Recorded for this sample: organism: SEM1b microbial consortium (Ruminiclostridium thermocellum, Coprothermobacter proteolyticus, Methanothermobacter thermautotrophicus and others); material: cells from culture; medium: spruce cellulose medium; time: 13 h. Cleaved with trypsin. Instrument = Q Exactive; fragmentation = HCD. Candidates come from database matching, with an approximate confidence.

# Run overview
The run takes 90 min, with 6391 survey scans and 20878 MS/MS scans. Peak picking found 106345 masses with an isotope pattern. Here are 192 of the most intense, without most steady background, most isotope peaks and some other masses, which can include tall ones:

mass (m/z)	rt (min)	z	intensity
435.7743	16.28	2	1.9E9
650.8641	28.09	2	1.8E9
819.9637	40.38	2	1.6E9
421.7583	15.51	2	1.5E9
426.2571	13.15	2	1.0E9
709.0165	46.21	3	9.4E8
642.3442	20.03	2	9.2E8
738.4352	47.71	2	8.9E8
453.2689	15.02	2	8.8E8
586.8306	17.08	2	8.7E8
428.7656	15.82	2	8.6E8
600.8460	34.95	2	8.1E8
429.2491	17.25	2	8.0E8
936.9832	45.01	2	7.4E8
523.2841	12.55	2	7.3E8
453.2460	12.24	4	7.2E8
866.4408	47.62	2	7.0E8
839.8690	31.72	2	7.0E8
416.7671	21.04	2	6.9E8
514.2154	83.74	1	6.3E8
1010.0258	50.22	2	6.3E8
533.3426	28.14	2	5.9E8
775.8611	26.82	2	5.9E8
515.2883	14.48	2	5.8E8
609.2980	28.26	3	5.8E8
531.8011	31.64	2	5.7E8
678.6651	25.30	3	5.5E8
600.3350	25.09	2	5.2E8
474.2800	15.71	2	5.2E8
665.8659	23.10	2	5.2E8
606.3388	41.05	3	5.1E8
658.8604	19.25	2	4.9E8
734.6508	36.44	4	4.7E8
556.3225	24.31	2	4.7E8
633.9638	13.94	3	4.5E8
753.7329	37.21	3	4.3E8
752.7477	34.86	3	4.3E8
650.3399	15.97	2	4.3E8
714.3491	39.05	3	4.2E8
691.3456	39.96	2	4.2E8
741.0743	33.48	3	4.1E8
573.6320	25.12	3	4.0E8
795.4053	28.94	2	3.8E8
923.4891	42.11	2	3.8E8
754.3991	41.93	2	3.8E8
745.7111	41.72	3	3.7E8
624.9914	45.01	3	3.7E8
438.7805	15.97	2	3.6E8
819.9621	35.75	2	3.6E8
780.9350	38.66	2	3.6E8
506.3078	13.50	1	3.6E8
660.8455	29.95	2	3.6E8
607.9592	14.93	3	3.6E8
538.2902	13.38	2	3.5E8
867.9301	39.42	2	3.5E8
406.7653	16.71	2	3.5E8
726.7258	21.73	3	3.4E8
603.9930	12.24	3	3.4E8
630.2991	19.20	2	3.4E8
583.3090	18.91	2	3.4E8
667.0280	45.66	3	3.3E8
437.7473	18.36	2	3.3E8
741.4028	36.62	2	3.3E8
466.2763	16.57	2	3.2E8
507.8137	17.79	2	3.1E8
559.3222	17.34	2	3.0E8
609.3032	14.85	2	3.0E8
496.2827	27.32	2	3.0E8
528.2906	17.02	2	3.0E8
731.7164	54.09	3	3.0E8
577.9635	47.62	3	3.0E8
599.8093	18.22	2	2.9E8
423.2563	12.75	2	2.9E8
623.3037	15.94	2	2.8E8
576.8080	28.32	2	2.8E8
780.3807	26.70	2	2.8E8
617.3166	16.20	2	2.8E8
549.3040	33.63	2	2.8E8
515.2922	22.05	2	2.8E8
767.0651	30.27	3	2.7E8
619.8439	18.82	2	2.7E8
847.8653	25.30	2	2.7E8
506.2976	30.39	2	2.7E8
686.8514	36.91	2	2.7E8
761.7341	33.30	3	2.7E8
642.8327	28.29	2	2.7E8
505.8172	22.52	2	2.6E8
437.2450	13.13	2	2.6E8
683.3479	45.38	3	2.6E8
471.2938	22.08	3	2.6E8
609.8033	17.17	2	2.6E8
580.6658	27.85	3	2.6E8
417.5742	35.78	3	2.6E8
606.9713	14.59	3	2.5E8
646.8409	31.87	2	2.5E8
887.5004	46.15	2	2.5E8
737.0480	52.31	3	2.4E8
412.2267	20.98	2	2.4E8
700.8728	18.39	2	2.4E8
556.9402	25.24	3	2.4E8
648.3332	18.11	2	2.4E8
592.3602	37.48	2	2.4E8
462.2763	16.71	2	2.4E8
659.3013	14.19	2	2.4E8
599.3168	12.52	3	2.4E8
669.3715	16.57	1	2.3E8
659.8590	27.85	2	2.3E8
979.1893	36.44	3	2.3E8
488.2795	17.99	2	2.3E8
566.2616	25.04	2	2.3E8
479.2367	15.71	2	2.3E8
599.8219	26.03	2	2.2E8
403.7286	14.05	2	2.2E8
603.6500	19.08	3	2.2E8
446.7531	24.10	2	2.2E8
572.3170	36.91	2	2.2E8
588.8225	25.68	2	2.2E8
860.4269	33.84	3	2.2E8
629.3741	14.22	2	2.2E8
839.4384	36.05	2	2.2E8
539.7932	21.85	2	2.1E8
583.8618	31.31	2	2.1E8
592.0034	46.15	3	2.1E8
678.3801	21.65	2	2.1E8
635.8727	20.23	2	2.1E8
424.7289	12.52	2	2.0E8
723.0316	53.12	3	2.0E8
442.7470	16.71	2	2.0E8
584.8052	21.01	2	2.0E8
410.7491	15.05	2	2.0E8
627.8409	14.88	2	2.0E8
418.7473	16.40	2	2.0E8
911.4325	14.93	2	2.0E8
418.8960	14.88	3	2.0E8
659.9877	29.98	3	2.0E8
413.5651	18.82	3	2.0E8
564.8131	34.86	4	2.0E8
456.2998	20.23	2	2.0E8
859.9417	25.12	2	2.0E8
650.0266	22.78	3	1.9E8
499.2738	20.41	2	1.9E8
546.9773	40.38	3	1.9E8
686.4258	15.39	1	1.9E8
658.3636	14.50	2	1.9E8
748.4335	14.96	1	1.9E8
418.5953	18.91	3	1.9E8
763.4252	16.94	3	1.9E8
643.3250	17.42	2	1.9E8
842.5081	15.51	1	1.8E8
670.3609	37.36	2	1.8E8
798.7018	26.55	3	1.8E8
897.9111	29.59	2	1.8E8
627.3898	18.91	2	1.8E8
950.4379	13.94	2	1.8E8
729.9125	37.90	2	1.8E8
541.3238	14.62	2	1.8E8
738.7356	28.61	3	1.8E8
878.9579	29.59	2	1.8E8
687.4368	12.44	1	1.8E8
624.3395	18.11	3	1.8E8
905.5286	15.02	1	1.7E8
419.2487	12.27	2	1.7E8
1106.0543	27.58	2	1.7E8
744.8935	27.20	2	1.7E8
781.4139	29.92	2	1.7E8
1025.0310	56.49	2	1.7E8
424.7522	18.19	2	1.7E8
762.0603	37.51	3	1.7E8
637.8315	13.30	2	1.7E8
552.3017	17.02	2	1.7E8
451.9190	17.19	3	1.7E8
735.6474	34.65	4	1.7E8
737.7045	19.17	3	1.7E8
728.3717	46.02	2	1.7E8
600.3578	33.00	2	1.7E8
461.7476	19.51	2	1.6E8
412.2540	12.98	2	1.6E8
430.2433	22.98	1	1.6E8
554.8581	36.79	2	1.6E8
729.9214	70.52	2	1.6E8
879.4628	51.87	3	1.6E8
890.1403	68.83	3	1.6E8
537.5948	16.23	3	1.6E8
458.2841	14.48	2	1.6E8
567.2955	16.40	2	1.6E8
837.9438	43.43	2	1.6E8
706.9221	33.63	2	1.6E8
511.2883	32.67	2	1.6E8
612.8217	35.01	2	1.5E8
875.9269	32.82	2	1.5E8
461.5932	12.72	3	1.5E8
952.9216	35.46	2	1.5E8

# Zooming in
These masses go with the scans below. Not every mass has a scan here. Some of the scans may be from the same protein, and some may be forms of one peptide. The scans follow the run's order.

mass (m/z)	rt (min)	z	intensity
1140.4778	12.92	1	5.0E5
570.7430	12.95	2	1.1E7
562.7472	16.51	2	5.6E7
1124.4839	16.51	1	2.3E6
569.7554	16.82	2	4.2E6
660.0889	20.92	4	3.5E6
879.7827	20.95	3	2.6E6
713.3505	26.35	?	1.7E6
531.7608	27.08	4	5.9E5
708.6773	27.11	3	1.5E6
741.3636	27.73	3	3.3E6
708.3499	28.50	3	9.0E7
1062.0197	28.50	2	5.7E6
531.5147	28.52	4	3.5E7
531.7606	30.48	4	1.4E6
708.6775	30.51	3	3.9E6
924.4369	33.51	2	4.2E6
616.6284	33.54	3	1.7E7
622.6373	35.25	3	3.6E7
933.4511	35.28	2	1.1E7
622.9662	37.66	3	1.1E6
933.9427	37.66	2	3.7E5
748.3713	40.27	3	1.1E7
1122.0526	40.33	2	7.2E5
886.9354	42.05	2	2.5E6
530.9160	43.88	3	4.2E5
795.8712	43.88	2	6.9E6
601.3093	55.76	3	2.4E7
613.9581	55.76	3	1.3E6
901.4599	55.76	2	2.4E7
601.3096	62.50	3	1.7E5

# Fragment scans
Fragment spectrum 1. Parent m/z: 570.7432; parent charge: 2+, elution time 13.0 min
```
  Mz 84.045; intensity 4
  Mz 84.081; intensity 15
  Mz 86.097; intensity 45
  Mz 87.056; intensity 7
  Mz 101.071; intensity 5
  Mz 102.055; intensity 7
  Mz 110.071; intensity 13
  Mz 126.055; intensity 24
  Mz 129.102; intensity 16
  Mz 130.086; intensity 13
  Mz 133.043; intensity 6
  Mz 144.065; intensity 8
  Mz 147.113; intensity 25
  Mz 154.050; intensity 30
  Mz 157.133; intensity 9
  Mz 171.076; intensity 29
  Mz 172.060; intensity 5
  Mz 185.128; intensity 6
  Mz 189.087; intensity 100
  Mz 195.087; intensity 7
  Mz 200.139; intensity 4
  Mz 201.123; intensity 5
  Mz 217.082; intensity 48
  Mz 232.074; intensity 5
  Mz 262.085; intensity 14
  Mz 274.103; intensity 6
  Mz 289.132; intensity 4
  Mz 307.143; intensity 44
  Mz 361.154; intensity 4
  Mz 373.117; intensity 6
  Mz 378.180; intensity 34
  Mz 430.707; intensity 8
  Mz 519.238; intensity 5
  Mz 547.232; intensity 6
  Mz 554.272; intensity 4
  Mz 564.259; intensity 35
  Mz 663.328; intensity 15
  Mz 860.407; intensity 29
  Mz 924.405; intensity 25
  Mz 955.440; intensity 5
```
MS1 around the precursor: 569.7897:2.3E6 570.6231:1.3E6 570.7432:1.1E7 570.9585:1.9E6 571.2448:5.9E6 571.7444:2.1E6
Candidate: SEGGM[Oxidation]VWAC[Carbamidomethyl]K (near certain, 99%)
Identified fragments:
84.045,imm. E-H2O
84.081,imm. K-NH3
102.055,imm. E
129.102,y1-H2O
130.086,y1-NH3
133.043,imm. C(cam)
147.113,y1
189.087,a2
217.082,b2
232.074,AC[Carbamidomethyl] internal
262.085,GGM[Oxidation] internal
274.103,b3
289.132,y2-H2O
307.143,y2
361.154,y3-NH3
378.180,y3
547.232,y4-NH3
564.259,y4
663.328,y5
860.407,y8-CH4SO
924.405,y8

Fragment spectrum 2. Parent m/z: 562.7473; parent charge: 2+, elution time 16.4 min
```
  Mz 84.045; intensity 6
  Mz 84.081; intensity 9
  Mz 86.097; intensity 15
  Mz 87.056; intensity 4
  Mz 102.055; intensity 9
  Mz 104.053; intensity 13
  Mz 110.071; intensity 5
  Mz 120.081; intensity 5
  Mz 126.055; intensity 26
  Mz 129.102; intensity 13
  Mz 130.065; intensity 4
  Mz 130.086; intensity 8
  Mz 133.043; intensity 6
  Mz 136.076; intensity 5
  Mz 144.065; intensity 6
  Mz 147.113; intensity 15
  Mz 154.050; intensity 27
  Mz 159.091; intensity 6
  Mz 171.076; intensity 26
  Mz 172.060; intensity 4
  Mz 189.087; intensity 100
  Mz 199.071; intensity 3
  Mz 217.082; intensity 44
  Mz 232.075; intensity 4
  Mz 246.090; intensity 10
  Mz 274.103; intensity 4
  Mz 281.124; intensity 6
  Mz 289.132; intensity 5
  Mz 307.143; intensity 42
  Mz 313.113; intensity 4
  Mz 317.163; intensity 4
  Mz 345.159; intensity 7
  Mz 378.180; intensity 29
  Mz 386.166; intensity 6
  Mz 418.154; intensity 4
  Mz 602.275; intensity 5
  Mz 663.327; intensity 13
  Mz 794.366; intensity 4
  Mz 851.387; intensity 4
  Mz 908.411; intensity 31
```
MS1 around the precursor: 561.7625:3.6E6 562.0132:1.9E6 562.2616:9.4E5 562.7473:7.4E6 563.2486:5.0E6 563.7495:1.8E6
Relative to scan 1, the neutral mass is about 15.99 Da lighter. The peaks in common include that scan's b2, b3, y1, y2, y3 and y5. Shifted by that mass: that scan's y8 to 908.411.
Candidate: SEGGMVWAC[Carbamidomethyl]K (near certain, 99%)
Identified fragments:
84.045,imm. E-H2O
84.081,imm. K-NH3
102.055,imm. E
104.053,imm. M
129.102,y1-H2O
130.086,y1-NH3
133.043,imm. C(cam)
147.113,y1
159.091,imm. W
189.087,a2
199.071,b2-H2O
217.082,b2
232.075,AC[Carbamidomethyl] internal
246.090,GGM internal
274.103,b3
289.132,y2-H2O
307.143,y2
313.113,b4-H2O
345.159,GGMV internal
378.180,y3
418.154,WAC[Carbamidomethyl] internal
663.327,y5
794.366,y6
851.387,y7
908.411,y8

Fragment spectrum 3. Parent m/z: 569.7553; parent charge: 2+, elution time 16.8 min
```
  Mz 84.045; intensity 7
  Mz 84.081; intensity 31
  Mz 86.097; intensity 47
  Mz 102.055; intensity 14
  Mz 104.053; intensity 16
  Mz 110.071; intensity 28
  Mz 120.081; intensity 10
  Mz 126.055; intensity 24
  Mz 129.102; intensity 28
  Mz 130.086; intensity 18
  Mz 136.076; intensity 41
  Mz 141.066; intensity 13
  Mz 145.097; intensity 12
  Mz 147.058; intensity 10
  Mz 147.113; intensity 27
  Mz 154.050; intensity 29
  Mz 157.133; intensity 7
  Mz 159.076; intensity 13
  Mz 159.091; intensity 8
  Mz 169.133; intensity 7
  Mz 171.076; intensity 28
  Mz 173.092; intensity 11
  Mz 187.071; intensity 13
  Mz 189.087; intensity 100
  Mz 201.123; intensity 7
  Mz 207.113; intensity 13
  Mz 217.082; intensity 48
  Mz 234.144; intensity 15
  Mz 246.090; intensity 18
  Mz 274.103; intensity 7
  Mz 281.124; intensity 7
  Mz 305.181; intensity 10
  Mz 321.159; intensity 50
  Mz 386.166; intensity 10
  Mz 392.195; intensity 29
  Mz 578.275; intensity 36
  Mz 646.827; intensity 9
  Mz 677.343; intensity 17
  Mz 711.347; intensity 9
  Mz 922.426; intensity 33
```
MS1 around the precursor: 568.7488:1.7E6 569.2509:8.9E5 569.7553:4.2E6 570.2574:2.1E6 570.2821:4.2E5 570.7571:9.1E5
Relative to scan 2, this peptide measures about 14.02 Da heavier. The peaks in common include that scan's b2, b3 and y1. Moved by the same mass: that scan's y2 to 321.159, y3 to 392.195, y5 to 677.343, y8 to 922.426.
Candidate: SEGGMVWAC[Propionamide]K (very likely, 90%)
Identified fragments:
84.045,imm. E-H2O
84.081,imm. K-NH3
102.055,imm. E
104.053,imm. M
129.102,y1-H2O
130.086,y1-NH3
147.113,y1
159.076,EG-CO internal
159.091,imm. W
187.071,EG internal
189.087,a2
217.082,b2
246.090,AC[Propionamide] internal
274.103,b3
321.159,y2
392.195,y3
578.275,y4
677.343,y5
922.426,y8

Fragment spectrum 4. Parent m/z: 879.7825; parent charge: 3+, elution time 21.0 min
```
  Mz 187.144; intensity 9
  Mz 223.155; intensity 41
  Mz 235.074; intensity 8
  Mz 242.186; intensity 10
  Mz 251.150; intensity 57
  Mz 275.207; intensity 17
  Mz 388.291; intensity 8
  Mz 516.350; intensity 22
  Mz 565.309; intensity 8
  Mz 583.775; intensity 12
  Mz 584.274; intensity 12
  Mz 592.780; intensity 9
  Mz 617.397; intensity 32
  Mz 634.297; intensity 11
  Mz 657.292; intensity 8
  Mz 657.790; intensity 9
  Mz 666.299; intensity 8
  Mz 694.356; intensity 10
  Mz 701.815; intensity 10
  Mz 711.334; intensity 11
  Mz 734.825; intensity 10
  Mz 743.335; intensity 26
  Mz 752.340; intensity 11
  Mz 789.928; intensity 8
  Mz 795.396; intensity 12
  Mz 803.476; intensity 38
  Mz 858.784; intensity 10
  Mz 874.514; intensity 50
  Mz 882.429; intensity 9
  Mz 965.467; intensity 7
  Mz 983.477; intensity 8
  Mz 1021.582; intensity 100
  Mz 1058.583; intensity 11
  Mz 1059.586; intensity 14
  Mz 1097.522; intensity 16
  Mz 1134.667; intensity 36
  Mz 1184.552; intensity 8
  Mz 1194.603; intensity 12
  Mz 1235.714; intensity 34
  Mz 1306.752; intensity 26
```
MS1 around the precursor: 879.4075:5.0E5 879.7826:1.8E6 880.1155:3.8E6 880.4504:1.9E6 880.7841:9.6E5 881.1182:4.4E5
Candidate: HLKGEETSTNSM[Oxidation]ATIFAWTGALKK (near certain, 99%)
Identified fragments:
223.155,a2
235.074,SM[Oxidation] internal
242.186,LK internal
251.150,b2
275.207,y2
388.291,y3
516.350,y5
565.309,b5
583.775,b11-H2O++
584.274,b11-H2O++ isotope
592.780,b11++
617.397,y6
657.292,b12-H2O++
657.790,b12-NH3++
666.299,b12++
694.356,b6
701.815,b13++
743.335,b14-H2O++
752.340,b14++
795.396,b7
803.476,y7
874.514,y8
882.429,b8
965.467,b9-H2O
983.477,b9
1021.582,y9
1097.522,b10
1134.667,y10
1184.552,b11
1235.714,y11
1306.752,y12

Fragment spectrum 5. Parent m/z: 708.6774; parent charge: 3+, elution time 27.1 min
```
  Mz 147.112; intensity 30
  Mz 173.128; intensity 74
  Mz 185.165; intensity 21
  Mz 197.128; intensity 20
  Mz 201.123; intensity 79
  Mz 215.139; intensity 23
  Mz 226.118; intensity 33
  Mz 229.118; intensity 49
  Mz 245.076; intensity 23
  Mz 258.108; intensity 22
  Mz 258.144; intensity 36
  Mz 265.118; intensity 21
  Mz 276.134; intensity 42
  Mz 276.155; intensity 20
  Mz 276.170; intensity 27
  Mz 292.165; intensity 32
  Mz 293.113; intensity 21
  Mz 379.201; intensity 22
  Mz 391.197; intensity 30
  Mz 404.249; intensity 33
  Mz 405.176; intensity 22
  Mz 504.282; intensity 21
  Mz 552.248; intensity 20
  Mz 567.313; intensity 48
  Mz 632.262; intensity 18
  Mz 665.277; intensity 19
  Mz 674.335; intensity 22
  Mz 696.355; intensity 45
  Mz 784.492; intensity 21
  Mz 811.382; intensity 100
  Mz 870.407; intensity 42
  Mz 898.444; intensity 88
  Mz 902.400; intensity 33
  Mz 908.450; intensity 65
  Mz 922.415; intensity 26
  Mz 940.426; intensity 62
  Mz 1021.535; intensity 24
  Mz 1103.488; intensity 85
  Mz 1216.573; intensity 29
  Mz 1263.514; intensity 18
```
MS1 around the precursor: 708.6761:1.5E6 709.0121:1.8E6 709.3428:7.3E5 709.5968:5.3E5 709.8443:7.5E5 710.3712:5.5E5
Candidate: FKDIFQEIYEN[Deamidated]EYKEK (near certain, 99%)
Identified fragments:
147.112,y1
201.123,DI-CO internal
229.118,DI internal
245.076,EN[Deamidated] internal
258.108,QE internal
258.144,y2-H2O
265.118,YE-CO internal
276.134,FQ internal
276.155,y2
276.170,b2
292.165,YK internal
293.113,YE internal
391.197,b3
404.249,y3
405.176,FQE internal
504.282,b4
552.248,y8++
567.313,y4
696.355,y5
811.382,y6
908.450,b7
922.415,y7-H2O
940.426,y7
1021.535,b8
1103.488,y8
1216.573,y9

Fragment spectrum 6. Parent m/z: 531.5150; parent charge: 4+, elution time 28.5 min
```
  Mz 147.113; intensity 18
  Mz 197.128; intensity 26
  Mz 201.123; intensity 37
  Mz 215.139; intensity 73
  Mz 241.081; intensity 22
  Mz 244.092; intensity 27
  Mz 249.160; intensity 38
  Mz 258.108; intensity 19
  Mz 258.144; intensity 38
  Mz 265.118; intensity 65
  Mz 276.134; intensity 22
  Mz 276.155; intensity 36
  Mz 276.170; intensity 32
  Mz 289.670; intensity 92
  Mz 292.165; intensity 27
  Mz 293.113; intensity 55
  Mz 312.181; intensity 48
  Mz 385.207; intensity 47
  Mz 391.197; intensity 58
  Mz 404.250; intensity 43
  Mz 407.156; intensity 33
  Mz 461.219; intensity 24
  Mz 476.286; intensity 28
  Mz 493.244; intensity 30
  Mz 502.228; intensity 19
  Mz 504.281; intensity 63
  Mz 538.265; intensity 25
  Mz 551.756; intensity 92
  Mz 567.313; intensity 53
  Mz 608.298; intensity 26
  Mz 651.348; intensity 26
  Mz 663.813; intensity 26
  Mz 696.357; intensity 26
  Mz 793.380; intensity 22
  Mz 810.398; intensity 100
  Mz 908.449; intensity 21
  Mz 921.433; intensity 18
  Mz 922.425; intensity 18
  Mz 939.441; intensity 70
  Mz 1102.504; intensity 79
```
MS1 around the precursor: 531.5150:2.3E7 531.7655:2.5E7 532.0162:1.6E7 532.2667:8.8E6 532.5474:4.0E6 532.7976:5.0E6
Against scan 5, the neutral mass is about 0.98 Da lighter. Recurring here: scan 5's b3, b4, b7, y1, y2, y3, y4 and y5. Moved by the same mass, divided by the ion's charge: scan 5's y6 to 810.398, y7 to 939.441, y8 to 1102.504, y8++ to 551.756.
Candidate: FKDIFQEIYENEYKEK (near certain, 99%)
Identified fragments:
147.113,y1
244.092,EN internal
258.108,QE internal
258.144,y2-H2O
265.118,YE-CO internal
276.134,FQ internal
276.155,y2
276.170,b2
292.165,YK internal
293.113,YE internal
391.197,b3
404.250,y3
407.156,YEN internal
461.219,y7-H2O++
476.286,a4
504.281,b4
551.756,y8++
567.313,y4
608.298,y9++
651.348,b5
663.813,y10-H2O++
696.357,y5
810.398,y6
908.449,b7
921.433,y7-H2O
939.441,y7
1102.504,y8

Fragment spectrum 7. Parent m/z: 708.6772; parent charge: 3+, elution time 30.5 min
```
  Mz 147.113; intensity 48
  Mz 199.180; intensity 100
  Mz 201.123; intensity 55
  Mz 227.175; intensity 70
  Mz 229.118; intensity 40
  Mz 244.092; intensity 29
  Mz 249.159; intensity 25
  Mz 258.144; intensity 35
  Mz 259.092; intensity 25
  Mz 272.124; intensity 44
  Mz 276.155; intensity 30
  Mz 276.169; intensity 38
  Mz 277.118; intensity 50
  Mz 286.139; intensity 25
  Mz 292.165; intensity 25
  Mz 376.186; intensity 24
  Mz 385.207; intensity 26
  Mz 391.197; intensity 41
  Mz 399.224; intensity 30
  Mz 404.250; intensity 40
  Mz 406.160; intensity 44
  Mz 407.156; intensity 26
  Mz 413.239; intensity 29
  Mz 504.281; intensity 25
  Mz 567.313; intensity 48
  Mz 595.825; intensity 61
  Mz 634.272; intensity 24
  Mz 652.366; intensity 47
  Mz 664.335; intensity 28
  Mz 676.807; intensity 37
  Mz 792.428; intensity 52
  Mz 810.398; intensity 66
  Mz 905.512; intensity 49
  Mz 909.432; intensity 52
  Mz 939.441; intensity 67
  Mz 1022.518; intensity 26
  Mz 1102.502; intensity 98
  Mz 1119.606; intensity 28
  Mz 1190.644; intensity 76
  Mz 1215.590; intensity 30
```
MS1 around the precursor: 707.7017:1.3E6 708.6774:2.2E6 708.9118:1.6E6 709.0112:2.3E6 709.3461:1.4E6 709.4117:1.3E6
Same precursor as scan 5, but 3 min later. A modification may sit on another residue here, which would move the fragments between the two sites. The peaks in common include that scan's b2, b3, b4, y1, y2, y3 and y4.
Candidate: FKDIFQ[Deamidated]EIYENEYKEK (very likely, 95%)
Identified fragments:
147.113,y1
258.144,y2-H2O
276.155,y2
276.169,b2
376.186,DIF internal
391.197,b3
404.250,y3
406.160,FQ[Deamidated]E internal
407.156,YEN internal
504.281,b4
567.313,y4
810.398,y6
909.432,b7
939.441,y7
1022.518,b8
1102.502,y8
1215.590,y9

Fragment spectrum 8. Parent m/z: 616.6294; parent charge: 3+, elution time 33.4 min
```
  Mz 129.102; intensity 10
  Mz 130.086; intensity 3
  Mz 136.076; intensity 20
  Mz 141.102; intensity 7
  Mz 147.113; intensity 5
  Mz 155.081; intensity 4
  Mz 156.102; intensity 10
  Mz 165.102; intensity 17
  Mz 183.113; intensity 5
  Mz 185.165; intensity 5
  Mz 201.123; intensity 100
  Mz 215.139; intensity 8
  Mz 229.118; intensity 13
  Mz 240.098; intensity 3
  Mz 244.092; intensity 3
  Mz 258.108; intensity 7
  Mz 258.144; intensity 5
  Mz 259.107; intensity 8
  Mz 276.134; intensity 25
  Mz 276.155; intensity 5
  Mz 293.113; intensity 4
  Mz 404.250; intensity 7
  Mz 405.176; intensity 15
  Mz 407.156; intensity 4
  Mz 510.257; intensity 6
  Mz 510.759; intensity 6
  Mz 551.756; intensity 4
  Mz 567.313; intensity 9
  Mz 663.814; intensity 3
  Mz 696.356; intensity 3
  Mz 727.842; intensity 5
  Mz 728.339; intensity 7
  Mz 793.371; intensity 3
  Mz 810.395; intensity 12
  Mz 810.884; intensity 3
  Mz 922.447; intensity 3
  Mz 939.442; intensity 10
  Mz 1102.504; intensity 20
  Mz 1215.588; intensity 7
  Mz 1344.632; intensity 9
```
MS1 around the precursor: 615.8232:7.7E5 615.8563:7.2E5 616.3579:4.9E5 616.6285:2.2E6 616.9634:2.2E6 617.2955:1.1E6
Compared with scan 6, the neutral mass is about 275.16 Da lighter. Shared peaks include scan 6's y2, y3, y4, y5, y6, y7, y8 and y8++. Moved by the same mass: that scan's b4 to 229.118 (b2 here).
Candidate: DIFQEIYENEYKEK (near certain, 99%)
Identified fragments:
129.102,y1-H2O
130.086,y1-NH3
136.076,imm. Y
147.113,y1
201.123,a2
229.118,b2
240.098,QE-H2O internal
244.092,EN internal
258.108,QE internal
258.144,y2-H2O
276.134,FQ internal
276.155,y2
293.113,YE internal
404.250,y3
405.176,FQE internal
407.156,YEN internal
551.756,y8++
567.313,y4
663.814,y10-H2O++
696.356,y5
727.842,y11-H2O++
728.339,y11-NH3++
793.371,y6-NH3
810.395,y6
939.442,y7
1102.504,y8
1215.588,y9
1344.632,y10

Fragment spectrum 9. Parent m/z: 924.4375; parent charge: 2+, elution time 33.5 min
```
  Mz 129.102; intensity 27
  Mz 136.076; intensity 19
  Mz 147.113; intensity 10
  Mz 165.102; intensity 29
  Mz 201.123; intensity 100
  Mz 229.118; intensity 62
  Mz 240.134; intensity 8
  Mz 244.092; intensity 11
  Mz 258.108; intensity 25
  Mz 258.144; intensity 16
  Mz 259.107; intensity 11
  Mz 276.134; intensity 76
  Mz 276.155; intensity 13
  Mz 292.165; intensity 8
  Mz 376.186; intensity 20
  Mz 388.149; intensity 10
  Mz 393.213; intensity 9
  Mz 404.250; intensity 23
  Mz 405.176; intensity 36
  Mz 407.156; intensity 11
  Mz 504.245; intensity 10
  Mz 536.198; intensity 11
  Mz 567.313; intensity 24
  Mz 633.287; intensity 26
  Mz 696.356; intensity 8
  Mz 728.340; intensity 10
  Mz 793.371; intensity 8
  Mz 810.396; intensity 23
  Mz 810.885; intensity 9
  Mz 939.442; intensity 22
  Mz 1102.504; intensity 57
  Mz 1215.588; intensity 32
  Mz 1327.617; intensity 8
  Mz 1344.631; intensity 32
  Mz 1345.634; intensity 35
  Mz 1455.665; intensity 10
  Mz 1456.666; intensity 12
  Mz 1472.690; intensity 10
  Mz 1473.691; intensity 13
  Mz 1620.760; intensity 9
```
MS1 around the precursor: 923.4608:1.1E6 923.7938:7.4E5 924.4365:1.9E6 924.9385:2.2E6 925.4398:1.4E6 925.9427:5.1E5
Same neutral mass as scan 8, in a different charge state and at about the same time. Recurring here: scan 8's y3, y4, y5, y6, y7, y8, y9 and y10.
Candidate: DIFQEIYENEYKEK (near certain, 99%)
Identified fragments:
129.102,y1-H2O
136.076,imm. Y
147.113,y1
201.123,a2
229.118,b2
244.092,EN internal
258.108,QE internal
258.144,y2-H2O
276.134,FQ internal
276.155,y2
292.165,YK internal
376.186,b3
404.250,y3
405.176,FQE internal
407.156,YEN internal
504.245,b4
536.198,YENE internal
567.313,y4
633.287,b5
696.356,y5
728.340,y11-NH3++
793.371,y6-NH3
810.396,y6
939.442,y7
1102.504,y8
1215.588,y9
1344.631,y10
1345.634,y10 isotope
1455.665,y11-NH3
1456.666,y11-NH3 isotope
1472.690,y11
1473.691,y11 isotope

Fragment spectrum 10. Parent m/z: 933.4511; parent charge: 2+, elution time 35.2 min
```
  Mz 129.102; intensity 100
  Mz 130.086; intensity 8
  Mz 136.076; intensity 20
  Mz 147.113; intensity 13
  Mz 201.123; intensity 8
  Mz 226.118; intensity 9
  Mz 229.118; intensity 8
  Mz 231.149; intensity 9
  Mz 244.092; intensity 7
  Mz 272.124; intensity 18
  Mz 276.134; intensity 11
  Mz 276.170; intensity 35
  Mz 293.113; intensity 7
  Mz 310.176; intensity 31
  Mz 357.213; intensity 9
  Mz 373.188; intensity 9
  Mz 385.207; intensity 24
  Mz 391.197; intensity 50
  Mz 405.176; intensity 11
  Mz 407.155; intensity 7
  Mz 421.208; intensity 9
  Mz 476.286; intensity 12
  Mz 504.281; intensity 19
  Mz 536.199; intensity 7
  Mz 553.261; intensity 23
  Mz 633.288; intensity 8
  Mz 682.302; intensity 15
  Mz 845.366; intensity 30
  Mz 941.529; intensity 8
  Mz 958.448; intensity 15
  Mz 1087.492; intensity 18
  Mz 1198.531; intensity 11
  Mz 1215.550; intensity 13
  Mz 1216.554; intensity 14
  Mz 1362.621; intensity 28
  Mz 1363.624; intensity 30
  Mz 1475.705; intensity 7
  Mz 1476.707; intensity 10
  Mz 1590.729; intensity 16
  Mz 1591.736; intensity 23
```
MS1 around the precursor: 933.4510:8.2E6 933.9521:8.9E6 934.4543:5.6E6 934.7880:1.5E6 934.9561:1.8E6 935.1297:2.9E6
Compared with scan 6, this peptide measures about 257.14 Da lighter. Recurring here: that scan's b2, b3, b4 and y1. Shifted by that mass: that scan's y4 to 310.176 (y2 here), y6 to 553.261 (y4 here), y7 to 682.302 (y5 here), y8 to 845.366 (y6 here).
Candidate: FKDIFQEIYENEYK (near certain, 99%)
Identified fragments:
129.102,y1-H2O
130.086,y1-NH3
136.076,imm. Y
147.113,y1
201.123,DI-CO internal
229.118,DI internal
244.092,EN internal
276.134,FQ internal
276.170,b2
293.113,YE internal
310.176,y2
357.213,KDI internal
373.188,b3-H2O
391.197,b3
405.176,FQE internal
407.155,YEN internal
421.208,y3-H2O
476.286,a4
504.281,b4
536.199,YENE internal
553.261,y4
682.302,y5
845.366,y6
958.448,y7
1087.492,y8
1198.531,y9-NH3
1215.550,y9
1216.554,y9 isotope
1362.621,y10
1363.624,y10 isotope
1475.705,y11
1476.707,y11 isotope
1590.729,y12
1591.736,y12 isotope

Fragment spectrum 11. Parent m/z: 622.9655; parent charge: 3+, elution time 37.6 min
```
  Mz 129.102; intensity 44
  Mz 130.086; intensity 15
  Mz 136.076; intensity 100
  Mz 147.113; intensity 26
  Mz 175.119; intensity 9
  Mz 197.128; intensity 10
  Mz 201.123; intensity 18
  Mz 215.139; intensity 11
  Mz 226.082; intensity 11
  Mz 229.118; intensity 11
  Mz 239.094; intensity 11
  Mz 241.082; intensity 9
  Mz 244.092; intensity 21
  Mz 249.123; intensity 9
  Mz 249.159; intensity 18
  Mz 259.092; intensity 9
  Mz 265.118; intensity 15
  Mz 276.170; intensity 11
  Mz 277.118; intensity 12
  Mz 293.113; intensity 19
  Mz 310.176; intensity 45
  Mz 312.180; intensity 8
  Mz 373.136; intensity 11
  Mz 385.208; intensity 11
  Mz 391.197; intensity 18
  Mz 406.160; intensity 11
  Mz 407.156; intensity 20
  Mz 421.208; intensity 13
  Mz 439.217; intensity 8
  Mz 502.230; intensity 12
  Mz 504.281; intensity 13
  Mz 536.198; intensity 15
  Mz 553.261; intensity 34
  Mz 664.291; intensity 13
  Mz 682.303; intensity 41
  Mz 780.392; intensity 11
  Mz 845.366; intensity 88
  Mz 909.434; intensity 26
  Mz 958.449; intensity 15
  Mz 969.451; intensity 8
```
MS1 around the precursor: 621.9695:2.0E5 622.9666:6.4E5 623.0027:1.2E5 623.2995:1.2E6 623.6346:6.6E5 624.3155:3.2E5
Relative to scan 10, the neutral mass is about 0.99 Da heavier. Shared peaks include scan 10's b3, b4, y1, y2, y4, y5, y6 and y7.
Candidate: FKDIFQ[Deamidated]EIYENEYK (near certain, 98%)
Identified fragments:
129.102,y1-H2O
130.086,y1-NH3
136.076,imm. Y
147.113,y1
201.123,DI-CO internal
226.082,EN-H2O internal
229.118,DI internal
241.082,Q[Deamidated]E-H2O internal
244.092,EN internal
249.123,FQ[Deamidated]-CO internal
259.092,Q[Deamidated]E internal
265.118,YE-CO internal
276.170,b2
277.118,FQ[Deamidated] internal
293.113,YE internal
310.176,y2
373.136,ENE internal
391.197,b3
406.160,FQ[Deamidated]E internal
407.156,YEN internal
421.208,y3-H2O
439.217,y3
504.281,b4
536.198,YENE internal
553.261,y4
664.291,y5-H2O
682.303,y5
780.392,b6
845.366,y6
909.434,b7
958.449,y7

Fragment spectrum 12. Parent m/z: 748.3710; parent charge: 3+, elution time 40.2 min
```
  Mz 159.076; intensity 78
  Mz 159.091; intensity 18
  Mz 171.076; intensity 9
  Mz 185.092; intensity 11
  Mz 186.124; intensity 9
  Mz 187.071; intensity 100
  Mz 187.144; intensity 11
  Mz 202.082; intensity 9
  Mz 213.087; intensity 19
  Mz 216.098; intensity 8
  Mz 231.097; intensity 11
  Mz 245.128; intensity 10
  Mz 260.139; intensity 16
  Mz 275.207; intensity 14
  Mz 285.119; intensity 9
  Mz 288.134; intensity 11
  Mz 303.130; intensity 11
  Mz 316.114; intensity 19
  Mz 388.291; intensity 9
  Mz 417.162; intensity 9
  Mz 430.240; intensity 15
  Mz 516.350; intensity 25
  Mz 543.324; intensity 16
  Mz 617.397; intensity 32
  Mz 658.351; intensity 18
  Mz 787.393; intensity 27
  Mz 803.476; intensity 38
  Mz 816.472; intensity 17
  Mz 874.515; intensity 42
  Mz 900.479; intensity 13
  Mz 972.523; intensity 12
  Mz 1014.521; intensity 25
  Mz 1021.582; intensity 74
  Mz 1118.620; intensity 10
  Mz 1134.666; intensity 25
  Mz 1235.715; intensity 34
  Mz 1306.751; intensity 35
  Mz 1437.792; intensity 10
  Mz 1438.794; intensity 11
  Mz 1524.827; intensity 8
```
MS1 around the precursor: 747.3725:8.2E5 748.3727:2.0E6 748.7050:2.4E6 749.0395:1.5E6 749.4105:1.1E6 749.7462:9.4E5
Compared with scan 4, the neutral mass is about 394.23 Da lighter. Recurring here: scan 4's y5, y6, y7, y8, y9, y10, y11 and y12.
Candidate: GEETSTNSMATIFAWTGALKK (near certain, 99%)
Identified fragments:
159.076,a2
159.091,imm. W
187.071,b2
202.082,NS internal
213.087,ET-H2O internal
216.098,TN internal
231.097,ET internal
260.139,WT-CO internal
275.207,y2
285.119,STN-H2O internal
288.134,WT internal
303.130,STN internal
316.114,b3
388.291,y3
417.162,b4
516.350,y5
617.397,y6
803.476,y7
874.515,y8
1021.582,y9
1134.666,y10
1235.715,y11
1306.751,y12
1437.792,y13
1438.794,y13 isotope
1524.827,y14

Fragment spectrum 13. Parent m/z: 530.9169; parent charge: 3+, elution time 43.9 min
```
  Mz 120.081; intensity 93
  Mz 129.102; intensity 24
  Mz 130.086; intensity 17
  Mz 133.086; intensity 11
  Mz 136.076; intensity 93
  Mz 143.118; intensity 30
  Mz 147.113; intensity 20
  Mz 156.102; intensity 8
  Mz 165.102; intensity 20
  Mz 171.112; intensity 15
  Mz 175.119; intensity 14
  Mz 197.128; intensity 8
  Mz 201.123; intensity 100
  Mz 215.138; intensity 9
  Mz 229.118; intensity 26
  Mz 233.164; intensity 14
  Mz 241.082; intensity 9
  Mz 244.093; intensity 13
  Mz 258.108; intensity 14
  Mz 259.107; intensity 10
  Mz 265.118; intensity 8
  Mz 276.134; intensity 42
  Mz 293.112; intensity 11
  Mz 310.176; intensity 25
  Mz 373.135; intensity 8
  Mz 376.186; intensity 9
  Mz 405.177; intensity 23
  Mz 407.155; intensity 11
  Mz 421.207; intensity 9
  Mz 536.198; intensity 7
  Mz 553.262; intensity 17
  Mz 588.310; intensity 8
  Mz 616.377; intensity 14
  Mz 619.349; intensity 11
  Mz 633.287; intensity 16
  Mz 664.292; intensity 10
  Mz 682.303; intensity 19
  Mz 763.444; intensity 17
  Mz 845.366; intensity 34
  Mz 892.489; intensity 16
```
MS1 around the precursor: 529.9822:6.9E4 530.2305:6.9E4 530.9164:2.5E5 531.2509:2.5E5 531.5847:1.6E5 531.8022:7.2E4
Against scan 9, the neutral mass is about 257.13 Da lighter. Recurring here: scan 9's b2, b3, b5 and y1. Moved by the same mass: scan 9's y4 to 310.176 (y2 here), y6 to 553.262 (y4 here), y7 to 682.303 (y5 here), y8 to 845.366 (y6 here).
Candidate: DIFQEIYENEYK (near certain, 99%)
Identified fragments:
120.081,imm. F
129.102,y1-H2O
130.086,y1-NH3
136.076,imm. Y
147.113,y1
201.123,a2
229.118,b2
244.093,EN internal
258.108,QE internal
265.118,YE-CO internal
276.134,FQ internal
293.112,YE internal
310.176,y2
373.135,ENE internal
376.186,b3
405.177,FQE internal
407.155,YEN internal
421.207,y3-H2O
536.198,YENE internal
553.262,y4
633.287,b5
664.292,y5-H2O
682.303,y5
845.366,y6

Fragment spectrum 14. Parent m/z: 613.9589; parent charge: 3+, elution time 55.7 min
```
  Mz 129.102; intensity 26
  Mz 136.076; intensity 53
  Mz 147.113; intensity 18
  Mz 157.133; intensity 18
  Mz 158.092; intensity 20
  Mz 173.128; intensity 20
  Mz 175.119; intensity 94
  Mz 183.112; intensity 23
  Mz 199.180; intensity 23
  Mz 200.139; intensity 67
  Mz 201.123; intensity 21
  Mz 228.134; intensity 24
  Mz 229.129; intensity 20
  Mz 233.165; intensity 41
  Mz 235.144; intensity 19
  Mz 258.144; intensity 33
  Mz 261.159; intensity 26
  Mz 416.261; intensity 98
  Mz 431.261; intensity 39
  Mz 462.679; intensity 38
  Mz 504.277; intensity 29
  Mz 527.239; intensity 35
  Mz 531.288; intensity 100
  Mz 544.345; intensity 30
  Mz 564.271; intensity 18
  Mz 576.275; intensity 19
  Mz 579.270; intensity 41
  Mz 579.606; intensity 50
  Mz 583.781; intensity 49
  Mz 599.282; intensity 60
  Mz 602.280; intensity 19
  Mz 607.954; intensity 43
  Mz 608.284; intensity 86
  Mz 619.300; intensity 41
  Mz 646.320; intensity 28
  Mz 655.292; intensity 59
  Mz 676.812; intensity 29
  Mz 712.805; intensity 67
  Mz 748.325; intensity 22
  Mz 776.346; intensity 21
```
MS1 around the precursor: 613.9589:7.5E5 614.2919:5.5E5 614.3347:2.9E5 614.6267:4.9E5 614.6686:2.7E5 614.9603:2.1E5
Candidate: NLQYFYTLIDDAVAR + a calcium ion in place of two protons (+37.947 Da) (site open) (toss-up, 40%) or other (toss-up, 60%)
Identified fragments:
136.076,imm. Y
158.092,y1-NH3
175.119,y1
200.139,a2
228.134,b2
229.129,y2-NH3
416.261,y4
531.288,y5
579.270,y10-NH3++
607.954,precursor-H2O+++
608.284,precursor-NH3+++

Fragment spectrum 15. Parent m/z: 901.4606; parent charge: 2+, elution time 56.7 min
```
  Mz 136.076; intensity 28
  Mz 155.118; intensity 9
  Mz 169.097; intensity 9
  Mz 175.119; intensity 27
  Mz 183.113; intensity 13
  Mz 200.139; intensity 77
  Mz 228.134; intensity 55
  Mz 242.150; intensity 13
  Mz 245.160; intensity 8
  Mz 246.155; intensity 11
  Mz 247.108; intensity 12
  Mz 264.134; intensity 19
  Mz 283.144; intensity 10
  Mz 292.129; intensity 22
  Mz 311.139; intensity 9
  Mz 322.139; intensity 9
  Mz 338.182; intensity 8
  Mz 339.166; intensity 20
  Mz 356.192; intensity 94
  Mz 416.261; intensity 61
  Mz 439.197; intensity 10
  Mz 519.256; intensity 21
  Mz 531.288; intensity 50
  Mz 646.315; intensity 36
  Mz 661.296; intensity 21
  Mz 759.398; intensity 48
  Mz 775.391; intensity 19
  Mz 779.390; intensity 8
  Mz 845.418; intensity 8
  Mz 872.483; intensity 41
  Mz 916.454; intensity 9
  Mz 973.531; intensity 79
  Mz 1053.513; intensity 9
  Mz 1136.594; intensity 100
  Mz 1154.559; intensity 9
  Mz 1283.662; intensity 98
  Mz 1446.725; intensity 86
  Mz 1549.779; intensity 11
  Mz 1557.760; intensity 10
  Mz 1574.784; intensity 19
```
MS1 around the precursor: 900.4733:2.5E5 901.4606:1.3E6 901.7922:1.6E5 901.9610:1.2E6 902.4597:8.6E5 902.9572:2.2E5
Candidate: NLQYFYTLIDDAVAR (near certain, 99%)
Identified fragments:
136.076,imm. Y
175.119,y1
200.139,a2
228.134,b2
242.150,LQ internal
246.155,y2
264.134,QY-CO internal
283.144,YF-CO internal
292.129,QY internal
311.139,YF internal
338.182,b3-H2O
339.166,b3-NH3
356.192,b3
416.261,y4
439.197,QYF internal
519.256,b4
531.288,y5
646.315,y6
759.398,y7
872.483,y8
973.531,y9
1136.594,y10
1283.662,y11
1446.725,y12
1557.760,y13-NH3
1574.784,y13

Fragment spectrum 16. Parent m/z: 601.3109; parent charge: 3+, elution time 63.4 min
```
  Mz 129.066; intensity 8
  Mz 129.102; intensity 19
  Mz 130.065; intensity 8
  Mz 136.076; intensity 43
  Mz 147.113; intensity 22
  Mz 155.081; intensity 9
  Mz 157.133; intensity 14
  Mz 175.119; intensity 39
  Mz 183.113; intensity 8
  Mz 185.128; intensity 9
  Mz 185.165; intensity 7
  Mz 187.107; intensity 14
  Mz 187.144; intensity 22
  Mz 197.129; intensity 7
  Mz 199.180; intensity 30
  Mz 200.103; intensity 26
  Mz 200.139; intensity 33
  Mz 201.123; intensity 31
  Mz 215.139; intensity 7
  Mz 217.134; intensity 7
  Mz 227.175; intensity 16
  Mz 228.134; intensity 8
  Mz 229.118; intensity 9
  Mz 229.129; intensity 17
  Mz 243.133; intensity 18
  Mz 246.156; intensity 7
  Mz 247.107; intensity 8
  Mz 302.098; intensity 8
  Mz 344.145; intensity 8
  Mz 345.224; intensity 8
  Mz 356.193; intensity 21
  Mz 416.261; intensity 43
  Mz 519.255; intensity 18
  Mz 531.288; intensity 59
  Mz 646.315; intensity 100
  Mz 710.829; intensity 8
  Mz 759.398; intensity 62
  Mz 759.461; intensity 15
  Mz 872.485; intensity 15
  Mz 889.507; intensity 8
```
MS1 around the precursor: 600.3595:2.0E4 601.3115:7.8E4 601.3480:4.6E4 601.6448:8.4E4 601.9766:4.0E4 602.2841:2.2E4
The same neutral mass as scan 15, in a different charge state, but 7 min later. Shared peaks include that scan's b4, y1, y2, y4, y5, y6, y7 and y8.
Candidate: NLQYFYTLIDDAVAR (near certain, 99%)
Identified fragments:
136.076,imm. Y
175.119,y1
187.144,TL-CO internal
197.129,TL-H2O internal
199.180,LI-CO internal
200.139,a2
201.123,ID-CO internal
215.139,TL internal
227.175,LI internal
228.134,b2
229.118,ID internal
229.129,y2-NH3
246.156,y2
302.098,DDA internal
344.145,IDD internal
345.224,y3
356.193,b3
416.261,y4
519.255,b4
531.288,y5
646.315,y6
759.398,y7
872.485,y8

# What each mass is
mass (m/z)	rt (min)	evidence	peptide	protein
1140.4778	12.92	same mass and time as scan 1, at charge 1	SEGGM[Oxidation]VWAC[Carbamidomethyl]K	Isocitrate dehydrogenase [NADP] (A3DC45)
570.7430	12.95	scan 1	SEGGM[Oxidation]VWAC[Carbamidomethyl]K	Isocitrate dehydrogenase [NADP] (A3DC45)
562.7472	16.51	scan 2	SEGGMVWAC[Carbamidomethyl]K	Isocitrate dehydrogenase [NADP] (A3DC45)
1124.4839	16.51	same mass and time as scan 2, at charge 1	SEGGMVWAC[Carbamidomethyl]K	Isocitrate dehydrogenase [NADP] (A3DC45)
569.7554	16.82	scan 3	SEGGMVWAC[Propionamide]K	Isocitrate dehydrogenase [NADP] (A3DC45)
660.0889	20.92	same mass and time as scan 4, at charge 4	HLKGEETSTNSM[Oxidation]ATIFAWTGALKK	Isocitrate dehydrogenase [NADP] (A3DC45)
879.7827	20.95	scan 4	HLKGEETSTNSM[Oxidation]ATIFAWTGALKK	Isocitrate dehydrogenase [NADP] (A3DC45)
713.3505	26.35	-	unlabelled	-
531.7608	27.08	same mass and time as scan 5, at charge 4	FKDIFQEIYEN[Deamidated]EYKEK	Isocitrate dehydrogenase [NADP] (A3DC45)
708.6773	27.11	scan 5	FKDIFQEIYEN[Deamidated]EYKEK	Isocitrate dehydrogenase [NADP] (A3DC45)
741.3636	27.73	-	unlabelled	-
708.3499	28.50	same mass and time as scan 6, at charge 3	FKDIFQEIYENEYKEK	Isocitrate dehydrogenase [NADP] (A3DC45)
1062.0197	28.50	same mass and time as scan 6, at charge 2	FKDIFQEIYENEYKEK	Isocitrate dehydrogenase [NADP] (A3DC45)
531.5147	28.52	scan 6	FKDIFQEIYENEYKEK	Isocitrate dehydrogenase [NADP] (A3DC45)
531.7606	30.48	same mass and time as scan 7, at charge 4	FKDIFQ[Deamidated]EIYENEYKEK	Isocitrate dehydrogenase [NADP] (A3DC45)
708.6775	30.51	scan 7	FKDIFQ[Deamidated]EIYENEYKEK	Isocitrate dehydrogenase [NADP] (A3DC45)
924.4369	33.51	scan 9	DIFQEIYENEYKEK	Isocitrate dehydrogenase [NADP] (A3DC45)
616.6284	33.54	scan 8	DIFQEIYENEYKEK	Isocitrate dehydrogenase [NADP] (A3DC45)
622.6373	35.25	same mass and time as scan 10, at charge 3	FKDIFQEIYENEYK	Isocitrate dehydrogenase [NADP] (A3DC45)
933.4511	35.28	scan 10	FKDIFQEIYENEYK	Isocitrate dehydrogenase [NADP] (A3DC45)
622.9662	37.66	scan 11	FKDIFQ[Deamidated]EIYENEYK	Isocitrate dehydrogenase [NADP] (A3DC45)
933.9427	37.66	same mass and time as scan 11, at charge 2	FKDIFQ[Deamidated]EIYENEYK	Isocitrate dehydrogenase [NADP] (A3DC45)
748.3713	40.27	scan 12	GEETSTNSMATIFAWTGALKK	Isocitrate dehydrogenase [NADP] (A3DC45)
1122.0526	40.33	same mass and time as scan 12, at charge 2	GEETSTNSMATIFAWTGALKK	Isocitrate dehydrogenase [NADP] (A3DC45)
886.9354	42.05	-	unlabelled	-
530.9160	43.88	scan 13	DIFQEIYENEYK	Isocitrate dehydrogenase [NADP] (A3DC45)
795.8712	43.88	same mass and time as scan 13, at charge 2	DIFQEIYENEYK	Isocitrate dehydrogenase [NADP] (A3DC45)
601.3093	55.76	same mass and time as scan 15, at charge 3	NLQYFYTLIDDAVAR	Isocitrate dehydrogenase [NADP] (A3DC45)
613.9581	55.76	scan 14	NLQYFYTLIDDAVAR + a calcium ion in place of two protons (+37.947 Da) (site open) (only a guess)	Isocitrate dehydrogenase [NADP] (A3DC45), if the peptide is right
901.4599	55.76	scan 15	NLQYFYTLIDDAVAR	Isocitrate dehydrogenase [NADP] (A3DC45)
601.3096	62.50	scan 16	NLQYFYTLIDDAVAR	Isocitrate dehydrogenase [NADP] (A3DC45)

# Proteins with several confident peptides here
- Scans 1, 2, 3, 4, 5, 6, 7, 8, 9, 10, 11, 12, 13, 15 and 16: 8 peptides of Isocitrate dehydrogenase [NADP] (Cthe_0285, A3DC45, Acetivibrio thermocellus). These scans cover residues 221-236, 241-255, 259-268 and 316-339 of its 402 residues. Scan 14 may belong here too.